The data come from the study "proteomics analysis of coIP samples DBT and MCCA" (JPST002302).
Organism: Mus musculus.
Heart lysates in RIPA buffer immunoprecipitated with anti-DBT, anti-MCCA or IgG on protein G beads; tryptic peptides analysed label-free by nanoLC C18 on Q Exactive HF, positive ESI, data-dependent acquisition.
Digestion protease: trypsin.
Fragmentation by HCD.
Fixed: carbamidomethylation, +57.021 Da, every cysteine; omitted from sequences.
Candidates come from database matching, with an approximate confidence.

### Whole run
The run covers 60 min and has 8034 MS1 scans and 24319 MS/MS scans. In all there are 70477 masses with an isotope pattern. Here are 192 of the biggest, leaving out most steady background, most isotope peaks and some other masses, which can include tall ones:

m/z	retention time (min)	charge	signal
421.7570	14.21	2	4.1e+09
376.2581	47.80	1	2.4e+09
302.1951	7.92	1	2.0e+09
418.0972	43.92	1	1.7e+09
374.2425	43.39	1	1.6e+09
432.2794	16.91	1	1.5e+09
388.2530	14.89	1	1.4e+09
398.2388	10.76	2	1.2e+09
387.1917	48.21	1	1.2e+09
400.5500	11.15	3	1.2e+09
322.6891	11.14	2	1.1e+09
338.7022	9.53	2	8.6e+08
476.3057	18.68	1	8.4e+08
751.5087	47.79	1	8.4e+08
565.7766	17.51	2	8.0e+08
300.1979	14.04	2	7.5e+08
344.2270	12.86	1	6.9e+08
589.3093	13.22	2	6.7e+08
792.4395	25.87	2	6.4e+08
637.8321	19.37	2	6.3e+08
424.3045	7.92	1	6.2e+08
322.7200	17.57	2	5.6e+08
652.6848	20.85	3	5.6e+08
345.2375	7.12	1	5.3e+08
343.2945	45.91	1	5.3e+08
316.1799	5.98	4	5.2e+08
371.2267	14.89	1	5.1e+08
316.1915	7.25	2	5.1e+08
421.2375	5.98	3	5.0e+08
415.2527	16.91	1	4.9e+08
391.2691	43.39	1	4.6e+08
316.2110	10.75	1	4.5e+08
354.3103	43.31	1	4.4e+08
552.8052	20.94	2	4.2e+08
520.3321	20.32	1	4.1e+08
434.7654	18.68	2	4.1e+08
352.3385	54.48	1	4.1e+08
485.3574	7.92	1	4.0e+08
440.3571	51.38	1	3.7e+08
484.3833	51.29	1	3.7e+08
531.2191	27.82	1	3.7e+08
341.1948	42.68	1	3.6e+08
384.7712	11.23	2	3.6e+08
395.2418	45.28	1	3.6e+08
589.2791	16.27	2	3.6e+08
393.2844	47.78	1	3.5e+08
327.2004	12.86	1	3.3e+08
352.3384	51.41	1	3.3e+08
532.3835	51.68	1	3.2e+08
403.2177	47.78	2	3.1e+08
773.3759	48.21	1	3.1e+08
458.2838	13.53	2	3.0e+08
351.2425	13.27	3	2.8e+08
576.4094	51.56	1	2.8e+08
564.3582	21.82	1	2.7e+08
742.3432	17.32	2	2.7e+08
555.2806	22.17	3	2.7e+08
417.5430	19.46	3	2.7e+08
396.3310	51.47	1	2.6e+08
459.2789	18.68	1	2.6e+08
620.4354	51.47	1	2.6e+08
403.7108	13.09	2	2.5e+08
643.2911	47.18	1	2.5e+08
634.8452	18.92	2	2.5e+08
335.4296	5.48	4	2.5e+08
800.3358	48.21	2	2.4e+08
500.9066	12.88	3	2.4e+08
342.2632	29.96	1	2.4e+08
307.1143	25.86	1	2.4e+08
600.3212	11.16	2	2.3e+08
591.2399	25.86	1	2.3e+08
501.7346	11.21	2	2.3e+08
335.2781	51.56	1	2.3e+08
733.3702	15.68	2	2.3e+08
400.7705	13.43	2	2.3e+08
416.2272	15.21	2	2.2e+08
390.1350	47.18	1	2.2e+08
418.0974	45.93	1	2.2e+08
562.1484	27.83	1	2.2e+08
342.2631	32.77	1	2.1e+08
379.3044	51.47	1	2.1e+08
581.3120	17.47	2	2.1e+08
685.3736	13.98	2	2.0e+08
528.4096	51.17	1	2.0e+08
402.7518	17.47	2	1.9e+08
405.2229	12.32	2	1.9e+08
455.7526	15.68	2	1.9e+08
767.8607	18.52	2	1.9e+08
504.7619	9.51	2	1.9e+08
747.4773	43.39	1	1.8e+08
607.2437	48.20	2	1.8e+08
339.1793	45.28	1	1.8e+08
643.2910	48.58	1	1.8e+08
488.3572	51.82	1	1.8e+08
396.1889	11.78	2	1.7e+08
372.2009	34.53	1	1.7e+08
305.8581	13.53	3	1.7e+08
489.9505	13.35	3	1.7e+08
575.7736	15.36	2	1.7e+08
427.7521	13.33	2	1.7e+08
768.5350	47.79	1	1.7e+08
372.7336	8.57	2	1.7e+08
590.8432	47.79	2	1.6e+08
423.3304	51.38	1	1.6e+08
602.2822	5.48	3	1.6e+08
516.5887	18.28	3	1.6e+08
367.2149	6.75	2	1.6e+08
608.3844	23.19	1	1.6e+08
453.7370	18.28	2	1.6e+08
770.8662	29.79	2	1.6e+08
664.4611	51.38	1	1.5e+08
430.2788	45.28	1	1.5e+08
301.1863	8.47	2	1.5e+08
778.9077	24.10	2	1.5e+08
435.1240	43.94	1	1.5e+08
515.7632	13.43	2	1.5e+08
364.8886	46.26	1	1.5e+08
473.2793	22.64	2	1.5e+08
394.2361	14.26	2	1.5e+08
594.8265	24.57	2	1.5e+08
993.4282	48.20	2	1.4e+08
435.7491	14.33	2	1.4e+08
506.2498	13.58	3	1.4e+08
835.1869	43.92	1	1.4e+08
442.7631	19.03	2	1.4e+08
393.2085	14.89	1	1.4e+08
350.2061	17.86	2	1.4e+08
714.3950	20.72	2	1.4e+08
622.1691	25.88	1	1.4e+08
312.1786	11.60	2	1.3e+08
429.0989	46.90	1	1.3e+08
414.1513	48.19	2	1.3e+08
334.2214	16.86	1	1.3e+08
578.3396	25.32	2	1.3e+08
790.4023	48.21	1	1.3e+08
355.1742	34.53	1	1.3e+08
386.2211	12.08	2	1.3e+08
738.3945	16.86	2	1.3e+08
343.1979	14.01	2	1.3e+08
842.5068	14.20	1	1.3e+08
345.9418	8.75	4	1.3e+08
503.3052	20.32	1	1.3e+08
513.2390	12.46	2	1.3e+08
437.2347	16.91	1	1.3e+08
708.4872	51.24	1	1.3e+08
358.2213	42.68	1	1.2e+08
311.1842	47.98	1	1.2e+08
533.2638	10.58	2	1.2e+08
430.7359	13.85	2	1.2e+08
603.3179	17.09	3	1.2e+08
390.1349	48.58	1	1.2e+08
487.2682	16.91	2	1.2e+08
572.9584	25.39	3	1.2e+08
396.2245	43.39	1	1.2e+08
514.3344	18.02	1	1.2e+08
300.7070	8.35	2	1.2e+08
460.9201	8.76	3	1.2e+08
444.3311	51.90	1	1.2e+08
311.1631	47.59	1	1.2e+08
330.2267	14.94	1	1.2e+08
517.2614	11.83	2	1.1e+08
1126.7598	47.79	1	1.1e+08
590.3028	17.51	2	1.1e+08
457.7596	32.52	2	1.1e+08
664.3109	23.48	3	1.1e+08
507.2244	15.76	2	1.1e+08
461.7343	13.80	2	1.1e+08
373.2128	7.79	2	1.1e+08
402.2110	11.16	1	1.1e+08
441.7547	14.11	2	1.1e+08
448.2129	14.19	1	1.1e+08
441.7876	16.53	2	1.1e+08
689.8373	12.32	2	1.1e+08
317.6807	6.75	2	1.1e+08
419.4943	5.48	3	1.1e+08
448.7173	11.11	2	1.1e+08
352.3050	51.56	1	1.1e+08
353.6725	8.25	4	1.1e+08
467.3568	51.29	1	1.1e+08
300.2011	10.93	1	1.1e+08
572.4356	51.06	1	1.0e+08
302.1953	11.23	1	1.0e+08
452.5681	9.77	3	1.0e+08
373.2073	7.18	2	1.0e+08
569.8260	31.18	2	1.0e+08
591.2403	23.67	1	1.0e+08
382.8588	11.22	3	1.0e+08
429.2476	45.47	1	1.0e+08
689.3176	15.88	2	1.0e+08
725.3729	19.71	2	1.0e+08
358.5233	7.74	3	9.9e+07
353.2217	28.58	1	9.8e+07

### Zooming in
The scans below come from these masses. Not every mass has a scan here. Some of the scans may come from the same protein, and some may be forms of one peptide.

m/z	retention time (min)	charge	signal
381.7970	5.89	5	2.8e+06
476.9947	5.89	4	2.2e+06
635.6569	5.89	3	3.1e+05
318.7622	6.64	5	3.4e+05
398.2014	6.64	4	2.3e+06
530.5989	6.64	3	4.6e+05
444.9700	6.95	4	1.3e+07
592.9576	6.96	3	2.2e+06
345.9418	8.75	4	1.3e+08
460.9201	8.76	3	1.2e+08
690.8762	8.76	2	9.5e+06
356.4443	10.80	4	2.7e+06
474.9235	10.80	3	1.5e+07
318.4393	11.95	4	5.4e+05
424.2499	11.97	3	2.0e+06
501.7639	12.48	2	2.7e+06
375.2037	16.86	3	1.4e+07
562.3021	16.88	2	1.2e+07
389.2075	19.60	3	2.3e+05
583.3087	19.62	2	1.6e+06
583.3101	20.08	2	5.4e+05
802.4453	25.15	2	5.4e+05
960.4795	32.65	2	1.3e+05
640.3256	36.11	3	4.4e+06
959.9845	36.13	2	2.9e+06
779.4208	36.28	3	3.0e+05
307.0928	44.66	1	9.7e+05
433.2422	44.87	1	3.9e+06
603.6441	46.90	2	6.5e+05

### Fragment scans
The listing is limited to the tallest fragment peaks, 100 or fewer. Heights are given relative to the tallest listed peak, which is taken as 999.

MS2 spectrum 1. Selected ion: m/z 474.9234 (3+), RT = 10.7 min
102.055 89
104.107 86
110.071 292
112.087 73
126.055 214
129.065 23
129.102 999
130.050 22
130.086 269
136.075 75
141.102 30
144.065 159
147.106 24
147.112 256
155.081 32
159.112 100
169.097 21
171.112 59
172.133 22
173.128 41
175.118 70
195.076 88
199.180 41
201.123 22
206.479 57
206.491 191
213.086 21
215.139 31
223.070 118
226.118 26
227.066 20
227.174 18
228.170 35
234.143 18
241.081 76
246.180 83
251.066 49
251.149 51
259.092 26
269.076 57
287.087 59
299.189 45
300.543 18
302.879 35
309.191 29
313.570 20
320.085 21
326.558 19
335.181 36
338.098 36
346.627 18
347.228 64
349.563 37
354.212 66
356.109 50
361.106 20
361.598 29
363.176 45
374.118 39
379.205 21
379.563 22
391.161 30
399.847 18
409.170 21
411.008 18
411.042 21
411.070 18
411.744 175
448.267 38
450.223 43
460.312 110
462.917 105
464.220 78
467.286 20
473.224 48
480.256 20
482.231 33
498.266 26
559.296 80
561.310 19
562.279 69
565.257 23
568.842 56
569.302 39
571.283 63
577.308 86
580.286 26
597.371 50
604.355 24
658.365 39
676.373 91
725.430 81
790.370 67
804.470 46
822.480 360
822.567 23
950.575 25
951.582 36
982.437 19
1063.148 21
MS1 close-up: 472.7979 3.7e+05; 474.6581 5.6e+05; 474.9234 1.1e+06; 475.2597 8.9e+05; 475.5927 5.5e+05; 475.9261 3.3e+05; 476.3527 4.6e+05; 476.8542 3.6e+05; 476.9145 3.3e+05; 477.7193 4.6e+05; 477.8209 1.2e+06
Best candidate: (ac)-EDSVKPGAHLTVK, 0.99
Assigned peaks: [(102.055, "imm E"), (110.071, "imm H"), (129.102, "y_1-18"), (130.086, "y_1-17"), (144.065, "a_1"), (147.112, "y_1"), (226.118, "int(PGA)"), (228.170, "y_2-18"), (246.180, "y_2"), (259.092, "a_2"), (269.076, "b_2-18"), (287.087, "b_2"), (299.189, "y_5^2"), (347.228, "y_3"), (354.212, "y_7-18^2"), (356.109, "b_3-18"), (363.176, "int(PGAH)"), (374.118, "b_3"), (379.205, "int(GAHL)"), (379.563, "y_11^3"), (411.744, "y_8^2"), (460.312, "y_4"), (473.224, "b_9-18^2"), (482.231, "b_9^2"), (568.842, "y_11^2"), (577.308, "int(PGAHLT)"), (580.286, "b_11-18^2"), (597.371, "y_5"), (725.430, "y_7"), (804.470, "y_8-18"), (822.480, "y_8"), (950.575, "y_9")]

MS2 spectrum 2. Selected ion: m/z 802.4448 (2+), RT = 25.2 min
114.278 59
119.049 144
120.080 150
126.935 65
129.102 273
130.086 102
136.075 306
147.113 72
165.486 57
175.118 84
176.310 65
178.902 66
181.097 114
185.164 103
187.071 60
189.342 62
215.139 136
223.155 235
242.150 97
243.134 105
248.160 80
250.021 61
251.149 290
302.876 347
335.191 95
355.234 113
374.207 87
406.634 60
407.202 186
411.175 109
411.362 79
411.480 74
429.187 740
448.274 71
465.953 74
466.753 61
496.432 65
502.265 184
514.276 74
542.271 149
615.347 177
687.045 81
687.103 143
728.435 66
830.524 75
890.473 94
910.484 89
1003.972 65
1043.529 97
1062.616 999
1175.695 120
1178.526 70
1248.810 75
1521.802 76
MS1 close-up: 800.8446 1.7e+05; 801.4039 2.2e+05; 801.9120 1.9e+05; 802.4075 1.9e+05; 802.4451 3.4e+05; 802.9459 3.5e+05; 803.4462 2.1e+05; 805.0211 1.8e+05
Best candidate: YQHLPYIQIISTK, 0.99
Assigned peaks: [(129.102, "y_1-18"), (130.086, "y_1-17"), (136.075, "imm Y"), (147.113, "y_1"), (248.160, "y_2"), (335.191, "y_3"), (355.234, "int(IQI)"), (374.207, "int(LPY)"), (411.175, "b_3-18"), (429.187, "b_3"), (448.274, "y_4"), (502.265, "int(PYIQ)"), (514.276, "a_4"), (542.271, "b_4"), (615.347, "int(PYIQI)"), (728.435, "int(PYIQII)"), (1043.529, "b_8"), (1062.616, "y_9"), (1175.695, "y_10")]

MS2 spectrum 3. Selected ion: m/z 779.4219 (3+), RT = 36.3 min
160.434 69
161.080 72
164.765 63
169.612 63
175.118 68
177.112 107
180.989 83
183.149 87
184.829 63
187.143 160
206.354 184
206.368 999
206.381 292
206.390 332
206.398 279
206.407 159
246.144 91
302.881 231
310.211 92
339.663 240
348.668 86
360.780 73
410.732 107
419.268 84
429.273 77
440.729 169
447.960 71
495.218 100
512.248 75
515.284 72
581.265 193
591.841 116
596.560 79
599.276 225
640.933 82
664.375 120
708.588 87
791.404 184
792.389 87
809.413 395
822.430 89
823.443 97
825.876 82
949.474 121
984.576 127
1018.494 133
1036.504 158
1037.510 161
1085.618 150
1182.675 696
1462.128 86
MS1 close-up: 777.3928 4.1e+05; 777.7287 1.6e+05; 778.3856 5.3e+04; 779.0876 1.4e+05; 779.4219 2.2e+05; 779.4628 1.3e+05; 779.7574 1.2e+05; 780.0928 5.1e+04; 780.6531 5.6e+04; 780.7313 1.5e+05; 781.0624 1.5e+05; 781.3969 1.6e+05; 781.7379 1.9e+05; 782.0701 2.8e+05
Best candidate: QPSQASPLASSVPTSYFLLTLK isolated at M+1, 0.90
Assigned peaks: [(495.218, "b_5-17"), (512.248, "b_5"), (581.265, "b_6-18"), (591.841, "y_10^2"), (599.276, "b_6"), (791.404, "b_8-18"), (792.389, "b_8-17"), (809.413, "b_8"), (949.474, "b_10-18"), (984.576, "y_8"), (1036.504, "b_11-18"), (1037.510, "b_11-18 M+1"), (1085.618, "y_9"), (1182.675, "y_10")]

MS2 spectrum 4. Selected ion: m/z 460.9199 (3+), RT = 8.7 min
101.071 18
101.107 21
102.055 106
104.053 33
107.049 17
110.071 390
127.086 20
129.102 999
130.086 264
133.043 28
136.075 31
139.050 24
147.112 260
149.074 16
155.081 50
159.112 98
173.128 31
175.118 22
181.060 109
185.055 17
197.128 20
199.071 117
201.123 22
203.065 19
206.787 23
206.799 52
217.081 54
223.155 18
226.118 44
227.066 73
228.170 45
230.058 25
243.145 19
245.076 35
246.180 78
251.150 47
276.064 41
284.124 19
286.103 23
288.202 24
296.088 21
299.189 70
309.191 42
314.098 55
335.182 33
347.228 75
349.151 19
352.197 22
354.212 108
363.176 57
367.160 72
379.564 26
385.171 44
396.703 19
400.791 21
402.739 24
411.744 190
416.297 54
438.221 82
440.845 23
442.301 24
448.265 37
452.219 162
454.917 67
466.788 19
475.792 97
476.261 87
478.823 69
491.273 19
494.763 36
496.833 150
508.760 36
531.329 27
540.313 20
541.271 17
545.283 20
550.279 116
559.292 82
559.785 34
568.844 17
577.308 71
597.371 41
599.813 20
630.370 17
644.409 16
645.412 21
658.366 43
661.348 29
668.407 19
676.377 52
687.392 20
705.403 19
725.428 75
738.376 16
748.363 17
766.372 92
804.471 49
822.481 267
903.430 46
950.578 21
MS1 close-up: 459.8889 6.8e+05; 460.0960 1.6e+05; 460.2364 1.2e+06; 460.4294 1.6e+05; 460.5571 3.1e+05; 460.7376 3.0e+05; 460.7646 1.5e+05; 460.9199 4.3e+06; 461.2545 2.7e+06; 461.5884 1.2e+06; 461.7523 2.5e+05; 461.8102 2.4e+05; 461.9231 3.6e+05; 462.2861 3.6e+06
Relative to scan 1, the neutral mass is about 42.01 Da lighter. Shared peaks include that scan's y_5, y_5^2, y_7, y_8, y_8^2, y_9, y_11^2 and y_11^3. Shifted by that mass: that scan's b_2 to 245.076.
Best candidate: EDSVKPGAHLTVK, 0.99
Assigned peaks: [(101.107, "imm K"), (102.055, "a_1"), (110.071, "imm H"), (127.086, "int(PG-28)"), (129.102, "y_1-18"), (130.086, "y_1-17"), (147.112, "y_1"), (155.081, "int(PG)"), (173.128, "int(TV-28)"), (185.055, "int(DS-18)"), (201.123, "int(TV)"), (203.065, "int(DS)"), (217.081, "a_2"), (223.155, "int(HL-28)"), (226.118, "int(PGA)"), (227.066, "b_2-18"), (228.170, "y_2-18"), (245.076, "b_2"), (246.180, "y_2"), (251.150, "int(HL)"), (299.189, "y_5^2"), (314.098, "b_3-18"), (347.228, "y_3"), (352.197, "int(HLT)"), (354.212, "y_7-18^2"), (363.176, "int(PGAH)"), (379.564, "y_11^3"), (402.739, "y_8-18^2"), (411.744, "y_8^2"), (442.301, "y_4-18"), (452.219, "b_9-18^2"), (454.917, "p-18^3"), (466.788, "y_9-18^2"), (475.792, "y_9^2"), (476.261, "int(PGAHL)"), (508.760, "b_10-18^2"), (568.844, "y_11^2"), (577.308, "int(PGAHLT)"), (597.371, "y_5"), (668.407, "y_6"), (725.428, "y_7"), (766.372, "b_8-18"), (804.471, "y_8-18"), (822.481, "y_8"), (903.430, "b_9-18"), (950.578, "y_9")]

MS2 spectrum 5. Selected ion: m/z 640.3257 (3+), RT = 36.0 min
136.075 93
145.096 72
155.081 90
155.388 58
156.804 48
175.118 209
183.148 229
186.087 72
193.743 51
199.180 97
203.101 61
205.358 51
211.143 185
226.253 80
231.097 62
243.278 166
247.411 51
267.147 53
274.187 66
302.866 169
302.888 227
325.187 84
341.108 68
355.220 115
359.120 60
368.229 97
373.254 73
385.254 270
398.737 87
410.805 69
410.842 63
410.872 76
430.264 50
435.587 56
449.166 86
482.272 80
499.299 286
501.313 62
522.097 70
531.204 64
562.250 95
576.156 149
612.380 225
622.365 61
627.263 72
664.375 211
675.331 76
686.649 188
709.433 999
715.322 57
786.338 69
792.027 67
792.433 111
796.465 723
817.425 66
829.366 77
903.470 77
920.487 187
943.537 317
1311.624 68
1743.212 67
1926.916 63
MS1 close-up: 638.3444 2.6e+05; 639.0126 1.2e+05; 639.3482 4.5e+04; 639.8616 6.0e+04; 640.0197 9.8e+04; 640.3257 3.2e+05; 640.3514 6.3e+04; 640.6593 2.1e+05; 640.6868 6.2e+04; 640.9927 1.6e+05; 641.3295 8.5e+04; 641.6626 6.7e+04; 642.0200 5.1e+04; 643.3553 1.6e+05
Best candidate: ATENDIANFFSPLNPIR, 0.99
Assigned peaks: [(145.096, "a_2"), (155.081, "b_2-18"), (175.118, "y_1"), (183.148, "int(PL-28)"), (186.087, "int(AN)"), (203.101, "int(TE-28)"), (211.143, "int(PL)"), (231.097, "int(TE)"), (325.187, "int(PLN)"), (341.108, "int(END-18)"), (355.220, "y_6^2"), (359.120, "int(END)"), (368.229, "y_3-17"), (385.254, "y_3"), (398.737, "y_7^2"), (482.272, "y_4-17"), (499.299, "y_4"), (531.204, "b_5"), (612.380, "y_5"), (627.263, "b_6-17"), (709.433, "y_6"), (715.322, "b_7"), (796.465, "y_7"), (829.366, "b_8"), (943.537, "y_8")]

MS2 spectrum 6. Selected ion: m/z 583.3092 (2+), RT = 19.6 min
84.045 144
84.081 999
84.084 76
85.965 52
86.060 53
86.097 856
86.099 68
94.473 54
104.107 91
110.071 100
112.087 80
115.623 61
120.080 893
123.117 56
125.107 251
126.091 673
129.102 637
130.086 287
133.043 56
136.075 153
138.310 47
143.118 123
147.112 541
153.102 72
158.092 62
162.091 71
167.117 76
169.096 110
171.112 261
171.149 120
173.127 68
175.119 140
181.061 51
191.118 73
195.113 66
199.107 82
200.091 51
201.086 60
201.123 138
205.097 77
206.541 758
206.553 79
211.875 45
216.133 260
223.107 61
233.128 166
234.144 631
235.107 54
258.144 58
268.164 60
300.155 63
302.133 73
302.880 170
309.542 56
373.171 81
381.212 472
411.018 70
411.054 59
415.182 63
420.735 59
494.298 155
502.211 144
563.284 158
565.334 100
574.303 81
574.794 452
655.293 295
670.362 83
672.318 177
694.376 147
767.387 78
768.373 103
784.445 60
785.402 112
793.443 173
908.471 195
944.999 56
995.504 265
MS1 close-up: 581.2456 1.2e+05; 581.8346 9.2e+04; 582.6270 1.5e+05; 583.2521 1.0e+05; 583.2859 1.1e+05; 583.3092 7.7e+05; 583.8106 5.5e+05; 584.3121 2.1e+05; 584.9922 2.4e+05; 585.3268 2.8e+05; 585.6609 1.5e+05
Best candidate: (ac)-KSDVEAIFSK, 0.95
Assigned peaks: [(84.045, "imm E-18"), (84.081, "imm K-17"), (86.097, "imm L/I"), (120.080, "imm F"), (129.102, "y_1-18"), (130.086, "y_1-17"), (143.118, "a_1"), (147.112, "y_1"), (171.112, "b_1"), (201.086, "int(EA)"), (216.133, "y_2-18"), (234.144, "y_2"), (235.107, "int(FS)"), (258.144, "b_2"), (300.155, "int(VEA)"), (302.133, "int(SDV)"), (373.171, "b_3"), (381.212, "y_3"), (415.182, "int(DVEA)"), (494.298, "y_4"), (565.334, "y_5"), (574.303, "p-18^2"), (574.794, "p-17^2"), (655.293, "b_6-17"), (672.318, "b_6"), (694.376, "y_6"), (767.387, "b_7-18"), (768.373, "b_7-17"), (785.402, "b_7"), (793.443, "y_7"), (908.471, "y_8"), (995.504, "y_9")]

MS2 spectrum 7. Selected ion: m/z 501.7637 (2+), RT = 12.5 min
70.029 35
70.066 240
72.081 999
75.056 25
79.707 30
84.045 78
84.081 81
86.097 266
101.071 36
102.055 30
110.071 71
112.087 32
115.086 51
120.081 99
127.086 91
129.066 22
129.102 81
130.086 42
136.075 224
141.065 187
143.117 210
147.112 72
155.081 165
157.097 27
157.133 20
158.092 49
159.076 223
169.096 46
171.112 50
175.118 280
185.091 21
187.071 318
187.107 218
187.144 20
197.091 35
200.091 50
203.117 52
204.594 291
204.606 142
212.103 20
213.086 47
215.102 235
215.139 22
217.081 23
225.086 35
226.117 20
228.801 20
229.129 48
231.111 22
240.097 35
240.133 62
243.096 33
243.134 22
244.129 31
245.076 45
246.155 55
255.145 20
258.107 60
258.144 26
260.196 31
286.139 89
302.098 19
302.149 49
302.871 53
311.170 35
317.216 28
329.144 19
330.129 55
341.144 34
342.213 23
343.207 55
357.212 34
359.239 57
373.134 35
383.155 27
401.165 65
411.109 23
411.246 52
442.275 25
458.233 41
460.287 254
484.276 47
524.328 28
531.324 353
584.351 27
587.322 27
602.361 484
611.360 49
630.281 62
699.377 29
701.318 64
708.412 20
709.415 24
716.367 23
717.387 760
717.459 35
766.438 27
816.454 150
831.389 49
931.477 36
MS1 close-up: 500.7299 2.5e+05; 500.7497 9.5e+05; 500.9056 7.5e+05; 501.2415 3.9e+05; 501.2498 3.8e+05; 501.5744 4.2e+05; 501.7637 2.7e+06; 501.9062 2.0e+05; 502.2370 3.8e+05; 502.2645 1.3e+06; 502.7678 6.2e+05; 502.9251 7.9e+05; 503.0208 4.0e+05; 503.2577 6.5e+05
Best candidate: ADVDAATLAR, 0.99
Assigned peaks: [(72.081, "imm V"), (86.097, "imm L/I"), (112.087, "imm R-17"), (158.092, "y_1-17"), (159.076, "a_2"), (175.118, "y_1"), (187.071, "b_2"), (187.107, "int(DV-28)"), (187.144, "int(TL-28)"), (215.102, "int(DV)"), (215.139, "int(TL)"), (226.117, "int(AAT-18)"), (229.129, "y_2-17"), (244.129, "int(AAT)"), (246.155, "y_2"), (258.144, "a_3"), (286.139, "b_3"), (330.129, "int(DVD)"), (342.213, "y_3-17"), (357.212, "int(AATL)"), (359.239, "y_3"), (383.155, "b_4-18"), (401.165, "b_4"), (442.275, "y_4-18"), (460.287, "y_4"), (531.324, "y_5"), (584.351, "y_6-18"), (602.361, "y_6"), (699.377, "y_7-18"), (717.387, "y_7"), (816.454, "y_8"), (931.477, "y_9")]
Looks chimeric with: QEYDEAGPSIVHR, charge 3, m/z 500.91; its peaks: b_2 258.107, y_3 411.246, y_4 524.328, y_5 611.360, y_6 708.412

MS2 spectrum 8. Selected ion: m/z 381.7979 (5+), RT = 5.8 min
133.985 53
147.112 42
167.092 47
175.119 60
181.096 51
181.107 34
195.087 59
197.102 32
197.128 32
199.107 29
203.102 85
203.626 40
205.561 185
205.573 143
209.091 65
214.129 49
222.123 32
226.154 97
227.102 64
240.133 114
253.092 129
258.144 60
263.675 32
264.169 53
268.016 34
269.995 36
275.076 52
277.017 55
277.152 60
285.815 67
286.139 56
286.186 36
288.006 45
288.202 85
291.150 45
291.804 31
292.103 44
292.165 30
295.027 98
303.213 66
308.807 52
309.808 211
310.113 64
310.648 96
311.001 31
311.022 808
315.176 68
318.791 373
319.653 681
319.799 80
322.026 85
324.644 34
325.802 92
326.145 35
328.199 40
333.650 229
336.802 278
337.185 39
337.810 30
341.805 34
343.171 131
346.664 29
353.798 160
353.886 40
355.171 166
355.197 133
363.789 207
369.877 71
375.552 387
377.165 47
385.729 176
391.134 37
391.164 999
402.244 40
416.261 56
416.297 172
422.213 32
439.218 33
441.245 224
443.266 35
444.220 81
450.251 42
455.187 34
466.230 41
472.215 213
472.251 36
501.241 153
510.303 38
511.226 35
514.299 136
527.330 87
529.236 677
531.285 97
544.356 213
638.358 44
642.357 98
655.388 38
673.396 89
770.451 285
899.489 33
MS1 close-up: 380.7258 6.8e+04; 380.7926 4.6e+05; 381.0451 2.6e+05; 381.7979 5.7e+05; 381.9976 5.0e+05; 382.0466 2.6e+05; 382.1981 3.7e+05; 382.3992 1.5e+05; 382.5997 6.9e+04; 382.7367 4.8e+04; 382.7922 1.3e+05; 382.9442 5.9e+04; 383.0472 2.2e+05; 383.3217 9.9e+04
Best candidate: RGEEGHDPKEPEQLRK, 0.99
Assigned peaks: [(147.112, "y_1"), (167.092, "int(GH-28)"), (195.087, "int(GH)"), (197.102, "b_2-17"), (199.107, "int(EP-28)"), (209.091, "int(EP-18)"), (214.129, "b_2"), (226.154, "int(PK)"), (227.102, "int(EP)"), (240.133, "int(KE-18)"), (253.092, "int(HD)"), (258.144, "int(KE)"), (264.169, "y_4-17^2"), (286.186, "y_2-17"), (303.213, "y_2"), (310.113, "int(GHD)"), (315.176, "a_3"), (324.644, "b_6-18^2"), (326.145, "b_3-17"), (328.199, "y_5-18^2"), (333.650, "b_6^2"), (337.185, "int(PKE-18)"), (343.171, "b_3"), (355.197, "int(PKE)"), (375.552, "y_9^3"), (385.729, "y_6^2"), (391.164, "b_7^2"), (416.297, "y_3"), (441.245, "y_7-18^2"), (444.220, "a_4"), (450.251, "y_7^2"), (455.187, "b_4-17"), (472.215, "b_4"), (501.241, "a_5"), (511.226, "b_5-18"), (514.299, "y_8^2"), (527.330, "y_4-17"), (529.236, "b_5"), (544.356, "y_4"), (655.388, "y_5-18"), (673.396, "y_5"), (770.451, "y_6"), (899.489, "y_7")]

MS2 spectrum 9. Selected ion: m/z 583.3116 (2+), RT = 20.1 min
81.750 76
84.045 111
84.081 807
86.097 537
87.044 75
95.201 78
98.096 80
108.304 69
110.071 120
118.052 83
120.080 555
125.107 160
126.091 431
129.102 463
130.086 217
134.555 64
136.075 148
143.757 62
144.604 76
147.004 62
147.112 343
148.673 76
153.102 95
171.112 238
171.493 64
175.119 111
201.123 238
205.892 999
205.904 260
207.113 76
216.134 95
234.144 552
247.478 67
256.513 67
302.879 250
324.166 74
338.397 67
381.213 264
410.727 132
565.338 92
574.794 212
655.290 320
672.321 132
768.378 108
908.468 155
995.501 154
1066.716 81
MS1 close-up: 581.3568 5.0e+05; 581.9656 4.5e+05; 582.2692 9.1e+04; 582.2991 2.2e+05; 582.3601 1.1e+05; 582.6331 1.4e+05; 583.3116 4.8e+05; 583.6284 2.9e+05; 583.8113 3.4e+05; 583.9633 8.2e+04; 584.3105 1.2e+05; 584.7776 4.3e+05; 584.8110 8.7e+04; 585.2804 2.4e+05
Same precursor as scan 6. Recurring here: that scan's b_1, b_6, y_1, y_2, y_3, y_5, y_8 and y_9.
Best candidate: (ac)-KSDVEAIFSK, 0.80; alternatively K(ac)SDVEAIFSK, 0.10
The site of the modification is ambiguous.
Assigned peaks (best match): [(84.045, "imm E-18"), (84.081, "imm K-17"), (86.097, "imm L/I"), (120.080, "imm F"), (129.102, "y_1-18"), (130.086, "y_1-17"), (147.112, "y_1"), (171.112, "b_1"), (216.134, "y_2-18"), (234.144, "y_2"), (381.213, "y_3"), (565.338, "y_5"), (574.794, "p-17^2"), (655.290, "b_6-17"), (672.321, "b_6"), (768.378, "b_7-17"), (908.468, "y_8"), (995.501, "y_9")]

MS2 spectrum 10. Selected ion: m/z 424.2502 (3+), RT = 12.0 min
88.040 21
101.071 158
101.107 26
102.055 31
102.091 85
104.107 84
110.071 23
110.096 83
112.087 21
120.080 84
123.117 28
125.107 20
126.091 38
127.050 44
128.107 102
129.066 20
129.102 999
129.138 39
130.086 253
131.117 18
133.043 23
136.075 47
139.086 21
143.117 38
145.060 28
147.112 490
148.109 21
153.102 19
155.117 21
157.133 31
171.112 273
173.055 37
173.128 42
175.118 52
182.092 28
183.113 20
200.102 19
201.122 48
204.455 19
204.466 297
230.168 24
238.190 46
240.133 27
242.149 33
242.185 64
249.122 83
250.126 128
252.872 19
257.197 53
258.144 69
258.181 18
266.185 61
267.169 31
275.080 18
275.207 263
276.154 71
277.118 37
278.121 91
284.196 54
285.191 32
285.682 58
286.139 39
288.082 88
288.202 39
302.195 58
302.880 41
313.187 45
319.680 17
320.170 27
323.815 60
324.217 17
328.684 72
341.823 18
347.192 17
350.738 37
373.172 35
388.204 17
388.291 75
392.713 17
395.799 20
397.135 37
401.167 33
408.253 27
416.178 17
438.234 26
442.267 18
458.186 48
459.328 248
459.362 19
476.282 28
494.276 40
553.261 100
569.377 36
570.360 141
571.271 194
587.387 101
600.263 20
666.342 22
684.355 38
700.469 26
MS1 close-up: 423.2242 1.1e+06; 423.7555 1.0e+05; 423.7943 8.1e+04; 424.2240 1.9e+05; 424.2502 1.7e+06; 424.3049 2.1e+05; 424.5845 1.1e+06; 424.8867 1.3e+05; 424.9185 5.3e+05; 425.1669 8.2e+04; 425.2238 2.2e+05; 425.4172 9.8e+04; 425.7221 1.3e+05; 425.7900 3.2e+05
Best candidate: (ac)-LKGDDLQAIKK, 0.95
Assigned peaks: [(88.040, "imm D"), (101.071, "imm Q"), (101.107, "imm K"), (128.107, "a_1"), (129.102, "y_1-18"), (130.086, "y_1-17"), (147.112, "y_1"), (171.112, "b_3^2"), (230.168, "y_4^2"), (257.197, "y_2-18"), (258.181, "y_2-17"), (266.185, "b_2-18"), (267.169, "b_2-17"), (275.207, "y_2"), (284.196, "b_2"), (285.682, "y_5-17^2"), (286.139, "b_5^2"), (288.082, "int(GDD)"), (313.187, "int(LQA)"), (350.738, "y_6^2"), (388.291, "y_3"), (401.167, "int(GDDL)"), (408.253, "y_7^2"), (416.178, "int(KGDD)"), (438.234, "b_4-18"), (459.328, "y_4"), (494.276, "y_9^2"), (553.261, "b_5-18"), (570.360, "y_5-17"), (571.271, "b_5"), (587.387, "y_5"), (666.342, "b_6-18"), (684.355, "b_6"), (700.469, "y_6")]

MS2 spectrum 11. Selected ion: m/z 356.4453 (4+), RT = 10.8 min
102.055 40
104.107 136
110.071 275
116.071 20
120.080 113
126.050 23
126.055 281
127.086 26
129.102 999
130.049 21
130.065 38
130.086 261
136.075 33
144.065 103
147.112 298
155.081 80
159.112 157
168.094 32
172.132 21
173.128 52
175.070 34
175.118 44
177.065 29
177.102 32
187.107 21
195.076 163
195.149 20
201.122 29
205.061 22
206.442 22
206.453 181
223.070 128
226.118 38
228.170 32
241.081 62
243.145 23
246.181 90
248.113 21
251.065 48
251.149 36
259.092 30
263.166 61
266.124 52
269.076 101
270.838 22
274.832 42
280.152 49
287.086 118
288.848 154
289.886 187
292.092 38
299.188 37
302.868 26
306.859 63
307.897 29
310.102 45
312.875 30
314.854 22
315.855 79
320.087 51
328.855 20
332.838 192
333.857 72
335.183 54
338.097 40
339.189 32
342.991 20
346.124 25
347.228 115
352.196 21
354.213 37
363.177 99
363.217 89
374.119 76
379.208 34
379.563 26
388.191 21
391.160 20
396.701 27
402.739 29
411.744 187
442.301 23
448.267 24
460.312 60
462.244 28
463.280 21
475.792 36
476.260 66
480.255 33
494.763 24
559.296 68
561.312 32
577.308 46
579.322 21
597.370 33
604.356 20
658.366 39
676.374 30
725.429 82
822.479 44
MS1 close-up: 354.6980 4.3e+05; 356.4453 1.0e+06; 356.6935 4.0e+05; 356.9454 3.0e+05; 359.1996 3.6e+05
Same neutral mass as scan 1, in a different charge state and at about the same time. The peaks in common include that scan's y_3, y_4, y_5, y_5^2, y_7, y_8, y_8^2 and y_11^3.
Best candidate: (ac)-EDSVKPGAHLTVK, 0.99
Assigned peaks: [(102.055, "imm E"), (110.071, "imm H"), (129.102, "y_1-18"), (130.086, "y_1-17"), (144.065, "a_1"), (147.112, "y_1"), (226.118, "int(PGA)"), (228.170, "y_2-18"), (246.181, "y_2"), (259.092, "a_2"), (263.166, "y_10^4"), (266.124, "int(GAH)"), (269.076, "b_2-18"), (274.832, "y_8^3"), (287.086, "b_2"), (299.188, "y_5^2"), (346.124, "a_3"), (347.228, "y_3"), (352.196, "int(HLT)"), (354.213, "y_7-18^2"), (363.177, "int(PGAH)"), (363.217, "y_7^2"), (374.119, "b_3"), (379.208, "int(GAHL)"), (379.563, "y_11^3"), (402.739, "y_8-18^2"), (411.744, "y_8^2"), (442.301, "y_4-18"), (460.312, "y_4"), (475.792, "y_9^2"), (476.260, "int(PGAHL)"), (577.308, "int(PGAHLT)"), (597.370, "y_5"), (725.429, "y_7"), (822.479, "y_8")]

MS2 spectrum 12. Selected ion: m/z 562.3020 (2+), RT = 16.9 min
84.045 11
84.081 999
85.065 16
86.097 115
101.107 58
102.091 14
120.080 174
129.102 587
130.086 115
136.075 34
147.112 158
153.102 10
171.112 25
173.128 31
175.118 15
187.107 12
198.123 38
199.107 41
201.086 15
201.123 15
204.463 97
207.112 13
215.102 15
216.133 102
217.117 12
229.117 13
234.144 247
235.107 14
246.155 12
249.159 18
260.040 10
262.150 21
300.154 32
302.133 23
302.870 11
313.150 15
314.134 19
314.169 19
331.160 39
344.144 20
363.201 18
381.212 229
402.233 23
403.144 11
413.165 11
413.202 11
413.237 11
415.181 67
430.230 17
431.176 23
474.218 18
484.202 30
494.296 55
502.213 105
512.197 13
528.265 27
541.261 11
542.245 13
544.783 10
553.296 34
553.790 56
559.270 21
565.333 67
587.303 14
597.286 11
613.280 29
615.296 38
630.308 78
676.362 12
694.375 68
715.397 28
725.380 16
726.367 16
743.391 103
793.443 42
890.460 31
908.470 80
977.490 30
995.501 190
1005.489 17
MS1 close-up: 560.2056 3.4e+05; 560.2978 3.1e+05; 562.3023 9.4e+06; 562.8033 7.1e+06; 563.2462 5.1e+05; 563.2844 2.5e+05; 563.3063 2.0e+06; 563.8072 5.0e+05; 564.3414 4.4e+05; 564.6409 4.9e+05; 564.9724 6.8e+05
Relative to scan 6, the neutral mass is about 42.01 Da lighter. The peaks in common include that scan's y_2, y_3, y_4, y_5, y_6, y_7, y_8 and y_9. Shifted by that mass: that scan's b_2 to 216.133, b_3 to 331.160, b_6 to 630.308, b_7 to 743.391.
Best candidate: KSDVEAIFSK, 0.99
Assigned peaks: [(84.045, "imm E-18"), (84.081, "imm K-17"), (86.097, "imm L/I"), (101.107, "a_1"), (120.080, "imm F"), (129.102, "y_1-18"), (130.086, "y_1-17"), (147.112, "y_1"), (187.107, "int(DV-28)"), (198.123, "b_2-18"), (199.107, "b_2-17"), (201.086, "int(EA)"), (201.123, "int(VE-28)"), (207.112, "int(FS-28)"), (215.102, "int(DV)"), (216.133, "b_2"), (217.117, "y_2-17"), (229.117, "int(VE)"), (234.144, "y_2"), (235.107, "int(FS)"), (300.154, "int(VEA)"), (302.133, "int(SDV)"), (313.150, "b_3-18"), (314.134, "b_3-17"), (314.169, "int(EAI)"), (331.160, "b_3"), (344.144, "int(DVE)"), (363.201, "y_3-18"), (381.212, "y_3"), (402.233, "a_4"), (413.202, "b_4-17"), (413.237, "int(VEAI)"), (415.181, "int(DVEA)"), (430.230, "b_4"), (431.176, "int(SDVE)"), (494.296, "y_4"), (541.261, "b_5-18"), (542.245, "b_5-17"), (553.296, "p-18^2"), (553.790, "p-17^2"), (559.270, "b_5"), (565.333, "y_5"), (613.280, "b_6-17"), (630.308, "b_6"), (676.362, "y_6-18"), (694.375, "y_6"), (715.397, "a_7"), (725.380, "b_7-18"), (726.367, "b_7-17"), (743.391, "b_7"), (793.443, "y_7"), (890.460, "b_8"), (908.470, "y_8"), (977.490, "b_9"), (995.501, "y_9")]

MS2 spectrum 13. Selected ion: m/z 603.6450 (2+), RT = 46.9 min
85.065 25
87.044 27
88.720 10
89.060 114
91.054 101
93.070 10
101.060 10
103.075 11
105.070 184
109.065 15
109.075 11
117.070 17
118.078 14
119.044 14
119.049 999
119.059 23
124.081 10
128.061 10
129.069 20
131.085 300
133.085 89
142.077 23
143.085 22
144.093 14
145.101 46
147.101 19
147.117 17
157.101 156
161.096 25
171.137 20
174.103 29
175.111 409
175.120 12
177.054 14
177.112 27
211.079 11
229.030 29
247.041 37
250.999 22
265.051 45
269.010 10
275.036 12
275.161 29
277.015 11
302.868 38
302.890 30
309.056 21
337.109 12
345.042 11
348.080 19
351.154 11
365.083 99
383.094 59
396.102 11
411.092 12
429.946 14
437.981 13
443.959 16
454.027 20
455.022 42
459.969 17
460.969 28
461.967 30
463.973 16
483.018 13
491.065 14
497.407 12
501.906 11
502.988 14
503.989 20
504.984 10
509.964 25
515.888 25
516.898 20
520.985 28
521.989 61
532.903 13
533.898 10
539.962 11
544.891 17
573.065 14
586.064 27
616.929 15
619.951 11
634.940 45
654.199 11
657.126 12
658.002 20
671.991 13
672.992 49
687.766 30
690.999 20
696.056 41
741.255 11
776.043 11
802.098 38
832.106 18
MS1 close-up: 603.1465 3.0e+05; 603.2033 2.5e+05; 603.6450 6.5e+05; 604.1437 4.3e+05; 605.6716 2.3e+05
Best candidate: no reliable match

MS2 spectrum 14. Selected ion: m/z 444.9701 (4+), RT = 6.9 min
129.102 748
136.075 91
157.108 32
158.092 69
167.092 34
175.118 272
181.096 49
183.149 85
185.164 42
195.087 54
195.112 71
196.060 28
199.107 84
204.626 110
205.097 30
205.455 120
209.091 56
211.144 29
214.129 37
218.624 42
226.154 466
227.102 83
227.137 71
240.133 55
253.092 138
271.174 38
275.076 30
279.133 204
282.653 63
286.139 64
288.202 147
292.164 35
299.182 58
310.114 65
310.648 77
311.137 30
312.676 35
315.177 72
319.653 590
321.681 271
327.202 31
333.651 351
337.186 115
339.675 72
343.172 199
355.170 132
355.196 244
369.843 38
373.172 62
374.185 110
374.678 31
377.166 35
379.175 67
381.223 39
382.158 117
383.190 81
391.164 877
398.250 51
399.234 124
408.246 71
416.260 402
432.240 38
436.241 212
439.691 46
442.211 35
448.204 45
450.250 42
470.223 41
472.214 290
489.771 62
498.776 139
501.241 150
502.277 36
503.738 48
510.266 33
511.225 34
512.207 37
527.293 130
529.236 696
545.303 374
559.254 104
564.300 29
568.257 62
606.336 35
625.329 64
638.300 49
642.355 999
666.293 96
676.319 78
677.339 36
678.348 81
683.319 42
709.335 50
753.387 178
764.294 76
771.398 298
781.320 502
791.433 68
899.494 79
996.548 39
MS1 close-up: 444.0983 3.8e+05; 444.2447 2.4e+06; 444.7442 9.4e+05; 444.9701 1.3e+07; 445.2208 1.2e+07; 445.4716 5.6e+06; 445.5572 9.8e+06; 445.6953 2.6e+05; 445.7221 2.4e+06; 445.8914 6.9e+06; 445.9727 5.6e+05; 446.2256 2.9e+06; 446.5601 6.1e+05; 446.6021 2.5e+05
Compared with scan 8, the neutral mass is about 128.10 Da lighter. Recurring here: scan 8's b_2, b_3, b_4, b_5, b_6^2 and b_7^2. Shifted by that mass, divided by the ion's charge: scan 8's y_3 to 288.202 (y_2 here), y_4 to 416.260 (y_3 here), y_5 to 545.303 (y_4 here), y_6 to 642.355 (y_5 here), y_6^2 to 321.681 (y_5^2 here).
Best candidate: RGEEGHDPKEPEQLR, 0.99
Assigned peaks: [(157.108, "y_1-18"), (158.092, "y_1-17"), (167.092, "int(GH-28)"), (175.118, "y_1"), (195.087, "int(GH)"), (199.107, "int(EP-28)"), (209.091, "int(EP-18)"), (214.129, "b_2"), (226.154, "int(PK)"), (227.102, "int(EP)"), (253.092, "int(HD)"), (271.174, "y_2-17"), (288.202, "y_2"), (310.114, "int(GHD)"), (312.676, "y_5-18^2"), (315.177, "a_3"), (321.681, "y_5^2"), (333.651, "b_6^2"), (337.186, "int(PKE-18)"), (343.172, "b_3"), (355.196, "int(PKE)"), (379.175, "b_10^3"), (382.158, "b_7-18^2"), (391.164, "b_7^2"), (398.250, "y_3-18"), (399.234, "y_3-17"), (416.260, "y_3"), (439.691, "b_8^2"), (450.250, "y_7^2"), (470.223, "int(DPKE)"), (472.214, "b_4"), (489.771, "y_8-18^2"), (498.776, "y_8^2"), (501.241, "a_5"), (503.738, "b_9^2"), (511.225, "b_5-18"), (512.207, "b_5-17"), (527.293, "y_4-18"), (529.236, "b_5"), (545.303, "y_4"), (559.254, "b_10-18^2"), (568.257, "b_10^2"), (625.329, "y_5-17"), (638.300, "a_6"), (642.355, "y_5"), (666.293, "b_6"), (709.335, "y_12-17^2"), (753.387, "y_6-18"), (764.294, "b_7-17"), (771.398, "y_6"), (781.320, "b_7"), (899.494, "y_7"), (996.548, "y_8")]

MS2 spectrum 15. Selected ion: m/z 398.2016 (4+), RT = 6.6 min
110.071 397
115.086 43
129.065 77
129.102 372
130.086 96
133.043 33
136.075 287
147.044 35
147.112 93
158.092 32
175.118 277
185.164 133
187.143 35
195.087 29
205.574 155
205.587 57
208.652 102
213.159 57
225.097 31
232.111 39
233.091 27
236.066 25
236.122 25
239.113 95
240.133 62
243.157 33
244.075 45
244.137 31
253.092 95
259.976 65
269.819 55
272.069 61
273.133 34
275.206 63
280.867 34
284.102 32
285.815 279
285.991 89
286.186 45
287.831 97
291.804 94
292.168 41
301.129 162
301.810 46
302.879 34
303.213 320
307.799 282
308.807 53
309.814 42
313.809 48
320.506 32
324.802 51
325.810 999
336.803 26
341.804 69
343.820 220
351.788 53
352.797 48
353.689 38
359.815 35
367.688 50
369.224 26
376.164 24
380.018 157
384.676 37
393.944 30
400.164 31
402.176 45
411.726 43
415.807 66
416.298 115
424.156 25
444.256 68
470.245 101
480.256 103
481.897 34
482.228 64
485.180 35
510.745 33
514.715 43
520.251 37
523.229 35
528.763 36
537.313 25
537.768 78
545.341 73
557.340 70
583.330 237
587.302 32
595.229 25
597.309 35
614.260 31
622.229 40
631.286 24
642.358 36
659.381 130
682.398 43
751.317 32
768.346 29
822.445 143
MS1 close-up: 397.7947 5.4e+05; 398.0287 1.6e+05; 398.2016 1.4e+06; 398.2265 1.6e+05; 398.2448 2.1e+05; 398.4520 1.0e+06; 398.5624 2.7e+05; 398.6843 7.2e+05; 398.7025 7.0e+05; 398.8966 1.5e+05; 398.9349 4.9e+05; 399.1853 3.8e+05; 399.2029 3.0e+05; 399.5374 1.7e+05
Best candidate: KQCVDHYNEIKR, 0.99
Assigned peaks: [(110.071, "imm H"), (133.043, "imm C(cam)"), (136.075, "imm Y"), (158.092, "y_1-17"), (175.118, "y_1"), (208.652, "y_3^2"), (240.133, "b_2-17"), (286.186, "y_2-17"), (303.213, "y_2"), (320.506, "y_7^3"), (376.164, "b_6-17^2"), (384.676, "b_6^2"), (393.944, "p-17^4"), (400.164, "b_3-17"), (411.726, "y_6^2"), (416.298, "y_3"), (480.256, "y_7^2"), (514.715, "b_8-17^2"), (523.229, "b_8^2"), (528.763, "y_8-18^2"), (537.768, "y_8^2"), (545.341, "y_4"), (587.302, "y_9^2"), (614.260, "b_5-17"), (631.286, "b_5"), (642.358, "y_5-17"), (659.381, "y_5"), (751.317, "b_6-17"), (768.346, "b_6"), (822.445, "y_6")]

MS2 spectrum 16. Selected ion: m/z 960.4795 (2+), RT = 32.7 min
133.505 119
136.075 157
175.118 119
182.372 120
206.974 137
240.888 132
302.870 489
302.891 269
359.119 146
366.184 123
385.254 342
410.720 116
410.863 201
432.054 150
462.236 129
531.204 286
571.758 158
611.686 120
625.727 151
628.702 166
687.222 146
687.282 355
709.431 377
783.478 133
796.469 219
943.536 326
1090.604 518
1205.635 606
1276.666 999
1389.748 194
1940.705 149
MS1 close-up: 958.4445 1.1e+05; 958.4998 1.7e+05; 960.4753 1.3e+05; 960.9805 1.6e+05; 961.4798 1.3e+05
Against scan 5, the neutral mass is about 0.99 Da heavier. Shared peaks include scan 5's b_5, y_1, y_3, y_6, y_7 and y_8.
Best candidate: ATENDIAN(deam)FFSPLNPIR, 0.99
Assigned peaks: [(175.118, "y_1"), (359.119, "int(END)"), (385.254, "y_3"), (531.204, "b_5"), (709.431, "y_6"), (796.469, "y_7"), (943.536, "y_8"), (1090.604, "y_9"), (1205.635, "y_10"), (1276.666, "y_11"), (1389.748, "y_12")]

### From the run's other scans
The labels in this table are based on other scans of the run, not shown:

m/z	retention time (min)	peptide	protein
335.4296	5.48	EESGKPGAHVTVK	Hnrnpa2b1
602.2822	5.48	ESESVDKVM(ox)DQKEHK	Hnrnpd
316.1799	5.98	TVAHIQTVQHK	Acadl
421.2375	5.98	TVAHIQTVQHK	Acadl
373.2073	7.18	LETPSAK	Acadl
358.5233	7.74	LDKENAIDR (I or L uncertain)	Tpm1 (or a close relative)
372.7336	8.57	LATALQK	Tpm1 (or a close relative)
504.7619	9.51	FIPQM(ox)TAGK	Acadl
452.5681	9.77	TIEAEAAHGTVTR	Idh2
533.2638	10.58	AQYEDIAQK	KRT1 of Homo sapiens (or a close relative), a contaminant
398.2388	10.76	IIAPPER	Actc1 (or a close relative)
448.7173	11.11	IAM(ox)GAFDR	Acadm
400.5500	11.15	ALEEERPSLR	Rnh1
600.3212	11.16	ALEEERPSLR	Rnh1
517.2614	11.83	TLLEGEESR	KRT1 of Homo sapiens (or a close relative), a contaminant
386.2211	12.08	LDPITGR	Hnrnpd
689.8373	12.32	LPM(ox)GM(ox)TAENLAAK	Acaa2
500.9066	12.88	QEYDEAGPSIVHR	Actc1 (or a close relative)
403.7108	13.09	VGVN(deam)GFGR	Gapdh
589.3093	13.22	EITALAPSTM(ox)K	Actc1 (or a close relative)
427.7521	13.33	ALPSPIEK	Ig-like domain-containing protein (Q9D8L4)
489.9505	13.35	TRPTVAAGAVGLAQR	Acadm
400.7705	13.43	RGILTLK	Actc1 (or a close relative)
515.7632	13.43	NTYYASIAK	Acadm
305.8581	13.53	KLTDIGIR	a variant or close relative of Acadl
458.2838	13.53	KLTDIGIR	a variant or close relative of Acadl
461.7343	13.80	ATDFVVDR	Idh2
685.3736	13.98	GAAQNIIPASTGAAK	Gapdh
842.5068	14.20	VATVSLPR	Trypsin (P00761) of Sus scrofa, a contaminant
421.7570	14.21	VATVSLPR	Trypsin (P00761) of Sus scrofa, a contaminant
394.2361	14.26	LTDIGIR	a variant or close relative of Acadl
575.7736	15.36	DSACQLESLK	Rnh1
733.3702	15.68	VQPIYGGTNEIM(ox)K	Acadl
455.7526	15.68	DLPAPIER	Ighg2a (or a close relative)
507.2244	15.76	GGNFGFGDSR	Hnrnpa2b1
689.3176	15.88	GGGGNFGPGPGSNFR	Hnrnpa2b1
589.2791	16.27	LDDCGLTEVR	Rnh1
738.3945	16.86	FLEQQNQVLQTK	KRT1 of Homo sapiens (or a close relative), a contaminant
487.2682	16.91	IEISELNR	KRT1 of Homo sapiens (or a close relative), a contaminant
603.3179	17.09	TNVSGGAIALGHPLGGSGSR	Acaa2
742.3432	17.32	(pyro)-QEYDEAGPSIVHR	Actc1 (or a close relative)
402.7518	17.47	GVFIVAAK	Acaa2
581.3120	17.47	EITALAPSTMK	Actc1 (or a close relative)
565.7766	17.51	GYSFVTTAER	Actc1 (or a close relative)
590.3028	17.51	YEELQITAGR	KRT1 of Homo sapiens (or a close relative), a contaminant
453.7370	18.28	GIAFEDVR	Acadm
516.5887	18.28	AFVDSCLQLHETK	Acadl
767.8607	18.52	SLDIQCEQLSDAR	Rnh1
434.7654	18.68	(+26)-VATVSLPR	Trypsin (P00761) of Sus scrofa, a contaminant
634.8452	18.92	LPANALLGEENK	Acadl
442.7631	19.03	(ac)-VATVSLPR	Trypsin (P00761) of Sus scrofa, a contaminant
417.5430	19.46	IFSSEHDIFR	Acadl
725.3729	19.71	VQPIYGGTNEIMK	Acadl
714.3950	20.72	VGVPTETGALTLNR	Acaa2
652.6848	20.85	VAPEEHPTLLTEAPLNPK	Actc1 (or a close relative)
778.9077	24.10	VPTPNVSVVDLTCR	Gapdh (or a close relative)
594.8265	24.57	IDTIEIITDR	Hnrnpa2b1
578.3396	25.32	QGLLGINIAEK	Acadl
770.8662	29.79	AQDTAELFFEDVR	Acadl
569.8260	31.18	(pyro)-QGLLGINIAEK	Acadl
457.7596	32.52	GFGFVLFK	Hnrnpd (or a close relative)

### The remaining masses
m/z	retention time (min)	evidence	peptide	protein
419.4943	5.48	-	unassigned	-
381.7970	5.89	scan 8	RGEEGHDPKEPEQLRK	Hnrnpa3
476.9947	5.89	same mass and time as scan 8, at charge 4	RGEEGHDPKEPEQLRK	Hnrnpa3
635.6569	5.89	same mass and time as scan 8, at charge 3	RGEEGHDPKEPEQLRK	Hnrnpa3
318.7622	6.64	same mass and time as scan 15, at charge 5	KQCVDHYNEIKR	Ndufa10
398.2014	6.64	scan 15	KQCVDHYNEIKR	Ndufa10
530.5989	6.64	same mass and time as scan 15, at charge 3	KQCVDHYNEIKR	Ndufa10
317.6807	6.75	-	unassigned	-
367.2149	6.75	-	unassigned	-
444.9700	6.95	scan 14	RGEEGHDPKEPEQLR	Hnrnpa3
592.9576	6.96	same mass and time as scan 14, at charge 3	RGEEGHDPKEPEQLR	Hnrnpa3
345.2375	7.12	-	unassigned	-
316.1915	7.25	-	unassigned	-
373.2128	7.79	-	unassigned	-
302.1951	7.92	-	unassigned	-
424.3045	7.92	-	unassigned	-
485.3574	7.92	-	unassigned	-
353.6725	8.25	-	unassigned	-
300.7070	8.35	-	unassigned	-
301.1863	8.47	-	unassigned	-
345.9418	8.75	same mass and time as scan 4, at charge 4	EDSVKPGAHLTVK	Hnrnpa3
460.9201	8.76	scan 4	EDSVKPGAHLTVK	Hnrnpa3
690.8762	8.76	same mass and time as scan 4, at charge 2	EDSVKPGAHLTVK	Hnrnpa3
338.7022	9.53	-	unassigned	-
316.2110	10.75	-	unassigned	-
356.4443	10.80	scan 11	(ac)-EDSVKPGAHLTVK	Hnrnpa3
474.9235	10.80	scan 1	(ac)-EDSVKPGAHLTVK	Hnrnpa3
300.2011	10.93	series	likely an ethoxylated polymer, one of a series 44.026 Da apart in neutral mass	-
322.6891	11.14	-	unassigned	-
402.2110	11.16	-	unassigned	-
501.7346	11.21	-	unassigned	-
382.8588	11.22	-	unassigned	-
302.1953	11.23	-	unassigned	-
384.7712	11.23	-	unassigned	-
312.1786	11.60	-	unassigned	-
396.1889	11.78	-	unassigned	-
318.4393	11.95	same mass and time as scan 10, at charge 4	(ac)-LKGDDLQAIKK	Hnrnpc
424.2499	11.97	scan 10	(ac)-LKGDDLQAIKK	Hnrnpc
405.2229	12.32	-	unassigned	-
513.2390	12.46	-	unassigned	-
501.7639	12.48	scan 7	ADVDAATLAR	Des
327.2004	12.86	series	likely an ethoxylated polymer, one of a series 44.026 Da apart in neutral mass	-
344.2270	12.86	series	likely an ethoxylated polymer, one of a series 44.026 Da apart in neutral mass	-
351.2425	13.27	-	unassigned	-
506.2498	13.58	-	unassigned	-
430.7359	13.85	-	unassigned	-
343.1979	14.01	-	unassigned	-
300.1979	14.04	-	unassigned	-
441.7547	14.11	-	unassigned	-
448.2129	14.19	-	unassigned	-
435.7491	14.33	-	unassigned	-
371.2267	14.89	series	likely an ethoxylated polymer, one of a series 44.026 Da apart in neutral mass	-
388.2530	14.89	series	likely an ethoxylated polymer, one of a series 44.026 Da apart in neutral mass	-
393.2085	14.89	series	likely an ethoxylated polymer, one of a series 44.026 Da apart in neutral mass	-
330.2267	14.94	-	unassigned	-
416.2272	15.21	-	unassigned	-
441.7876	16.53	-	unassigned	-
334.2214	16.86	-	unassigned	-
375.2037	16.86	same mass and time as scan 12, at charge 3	KSDVEAIFSK	Hnrnpc
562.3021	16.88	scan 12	KSDVEAIFSK	Hnrnpc
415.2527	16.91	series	likely an ethoxylated polymer, one of a series 44.026 Da apart in neutral mass	-
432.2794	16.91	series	likely an ethoxylated polymer, one of a series 44.026 Da apart in neutral mass	-
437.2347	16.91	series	likely an ethoxylated polymer, one of a series 44.026 Da apart in neutral mass	-
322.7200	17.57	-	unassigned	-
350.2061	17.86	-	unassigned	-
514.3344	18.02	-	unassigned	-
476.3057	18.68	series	likely an ethoxylated polymer, one of a series 44.026 Da apart in neutral mass	-
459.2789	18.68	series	likely an ethoxylated polymer, one of a series 44.026 Da apart in neutral mass	-
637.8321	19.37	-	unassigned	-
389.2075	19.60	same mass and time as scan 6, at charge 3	(ac)-KSDVEAIFSK	Hnrnpc
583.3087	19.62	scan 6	(ac)-KSDVEAIFSK	Hnrnpc
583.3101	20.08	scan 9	(ac)-KSDVEAIFSK (site uncertain)	Hnrnpc
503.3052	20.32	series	likely an ethoxylated polymer, one of a series 44.026 Da apart in neutral mass	-
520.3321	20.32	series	likely an ethoxylated polymer, one of a series 44.026 Da apart in neutral mass	-
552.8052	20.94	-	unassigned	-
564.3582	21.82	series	likely an ethoxylated polymer, one of a series 44.026 Da apart in neutral mass	-
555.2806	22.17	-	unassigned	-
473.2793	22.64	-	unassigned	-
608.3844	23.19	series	likely an ethoxylated polymer, one of a series 44.026 Da apart in neutral mass	-
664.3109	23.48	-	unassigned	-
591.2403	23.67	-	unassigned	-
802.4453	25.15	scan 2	YQHLPYIQIISTK	Inpp5k
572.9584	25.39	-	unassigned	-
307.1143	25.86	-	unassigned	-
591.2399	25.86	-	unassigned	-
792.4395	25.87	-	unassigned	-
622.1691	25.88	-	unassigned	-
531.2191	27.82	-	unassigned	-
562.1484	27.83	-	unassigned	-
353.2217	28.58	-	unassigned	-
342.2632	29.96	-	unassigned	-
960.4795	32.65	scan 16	ATENDIAN(deam)FFSPLNPIR	Hnrnph3
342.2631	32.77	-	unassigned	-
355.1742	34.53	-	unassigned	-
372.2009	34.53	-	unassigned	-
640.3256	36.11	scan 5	ATENDIANFFSPLNPIR	Hnrnph3
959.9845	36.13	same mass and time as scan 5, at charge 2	ATENDIANFFSPLNPIR	Hnrnph3
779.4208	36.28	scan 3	QPSQASPLASSVPTSYFLLTLK isolated at M+1	Inpp5k
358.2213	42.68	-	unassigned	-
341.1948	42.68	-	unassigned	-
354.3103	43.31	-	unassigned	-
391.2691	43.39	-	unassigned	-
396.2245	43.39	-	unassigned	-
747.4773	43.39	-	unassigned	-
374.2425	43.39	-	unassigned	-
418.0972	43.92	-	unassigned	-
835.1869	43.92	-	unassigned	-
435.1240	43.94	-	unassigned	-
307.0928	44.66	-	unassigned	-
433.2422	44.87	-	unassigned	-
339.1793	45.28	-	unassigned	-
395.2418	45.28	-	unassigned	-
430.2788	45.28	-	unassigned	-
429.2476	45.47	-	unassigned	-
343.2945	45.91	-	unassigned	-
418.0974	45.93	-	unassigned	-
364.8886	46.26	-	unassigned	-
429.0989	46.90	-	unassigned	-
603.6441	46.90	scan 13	unassigned	-
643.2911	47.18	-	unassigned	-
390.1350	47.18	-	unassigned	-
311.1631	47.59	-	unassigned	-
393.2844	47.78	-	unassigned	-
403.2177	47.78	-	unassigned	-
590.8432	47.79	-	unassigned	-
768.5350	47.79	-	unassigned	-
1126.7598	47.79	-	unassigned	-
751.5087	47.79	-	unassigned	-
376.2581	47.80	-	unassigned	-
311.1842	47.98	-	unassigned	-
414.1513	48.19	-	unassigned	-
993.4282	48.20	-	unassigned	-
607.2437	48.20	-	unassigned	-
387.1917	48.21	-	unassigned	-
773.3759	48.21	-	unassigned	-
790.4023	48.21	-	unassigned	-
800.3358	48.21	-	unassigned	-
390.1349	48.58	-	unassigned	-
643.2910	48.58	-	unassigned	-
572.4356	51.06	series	likely an ethoxylated polymer, one of a series 44.026 Da apart in neutral mass	-
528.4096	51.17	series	likely an ethoxylated polymer, one of a series 44.026 Da apart in neutral mass	-
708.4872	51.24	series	likely an ethoxylated polymer, one of a series 44.026 Da apart in neutral mass	-
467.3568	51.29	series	likely an ethoxylated polymer, one of a series 44.026 Da apart in neutral mass	-
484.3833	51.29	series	likely an ethoxylated polymer, one of a series 44.026 Da apart in neutral mass	-
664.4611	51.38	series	likely an ethoxylated polymer, one of a series 44.026 Da apart in neutral mass	-
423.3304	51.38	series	likely an ethoxylated polymer, one of a series 44.026 Da apart in neutral mass	-
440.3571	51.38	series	likely an ethoxylated polymer, one of a series 44.026 Da apart in neutral mass	-
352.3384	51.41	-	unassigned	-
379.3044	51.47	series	likely an ethoxylated polymer, one of a series 44.026 Da apart in neutral mass	-
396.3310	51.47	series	likely an ethoxylated polymer, one of a series 44.026 Da apart in neutral mass	-
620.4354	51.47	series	likely an ethoxylated polymer, one of a series 44.026 Da apart in neutral mass	-
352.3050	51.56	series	likely an ethoxylated polymer, one of a series 44.026 Da apart in neutral mass	-
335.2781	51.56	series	likely an ethoxylated polymer, one of a series 44.026 Da apart in neutral mass	-
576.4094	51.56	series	likely an ethoxylated polymer, one of a series 44.026 Da apart in neutral mass	-
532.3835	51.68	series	likely an ethoxylated polymer, one of a series 44.026 Da apart in neutral mass	-
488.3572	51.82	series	likely an ethoxylated polymer, one of a series 44.026 Da apart in neutral mass	-
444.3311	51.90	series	likely an ethoxylated polymer, one of a series 44.026 Da apart in neutral mass	-
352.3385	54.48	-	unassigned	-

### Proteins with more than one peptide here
- Scans 1, 4, 8, 11 and 14: 3 peptides of Heterogeneous nuclear ribonucleoprotein A3 (Hnrnpa3, Q8BG05). These scans cover residues 21-36 and 114-126 of its 379 residues.
- Scans 2 and 3: 2 peptides of Inositol polyphosphate 5-phosphatase K (Inpp5k, Q8C5L6). These scans cover residues 122-134 and 296-317 of its 468 residues.
- Scans 6, 9, 10 and 12: 2 peptides of Heterogeneous nuclear ribonucleoproteins C1/C2 (Hnrnpc, Q9Z204). These scans cover residues 30-39 and 189-199 of its 313 residues.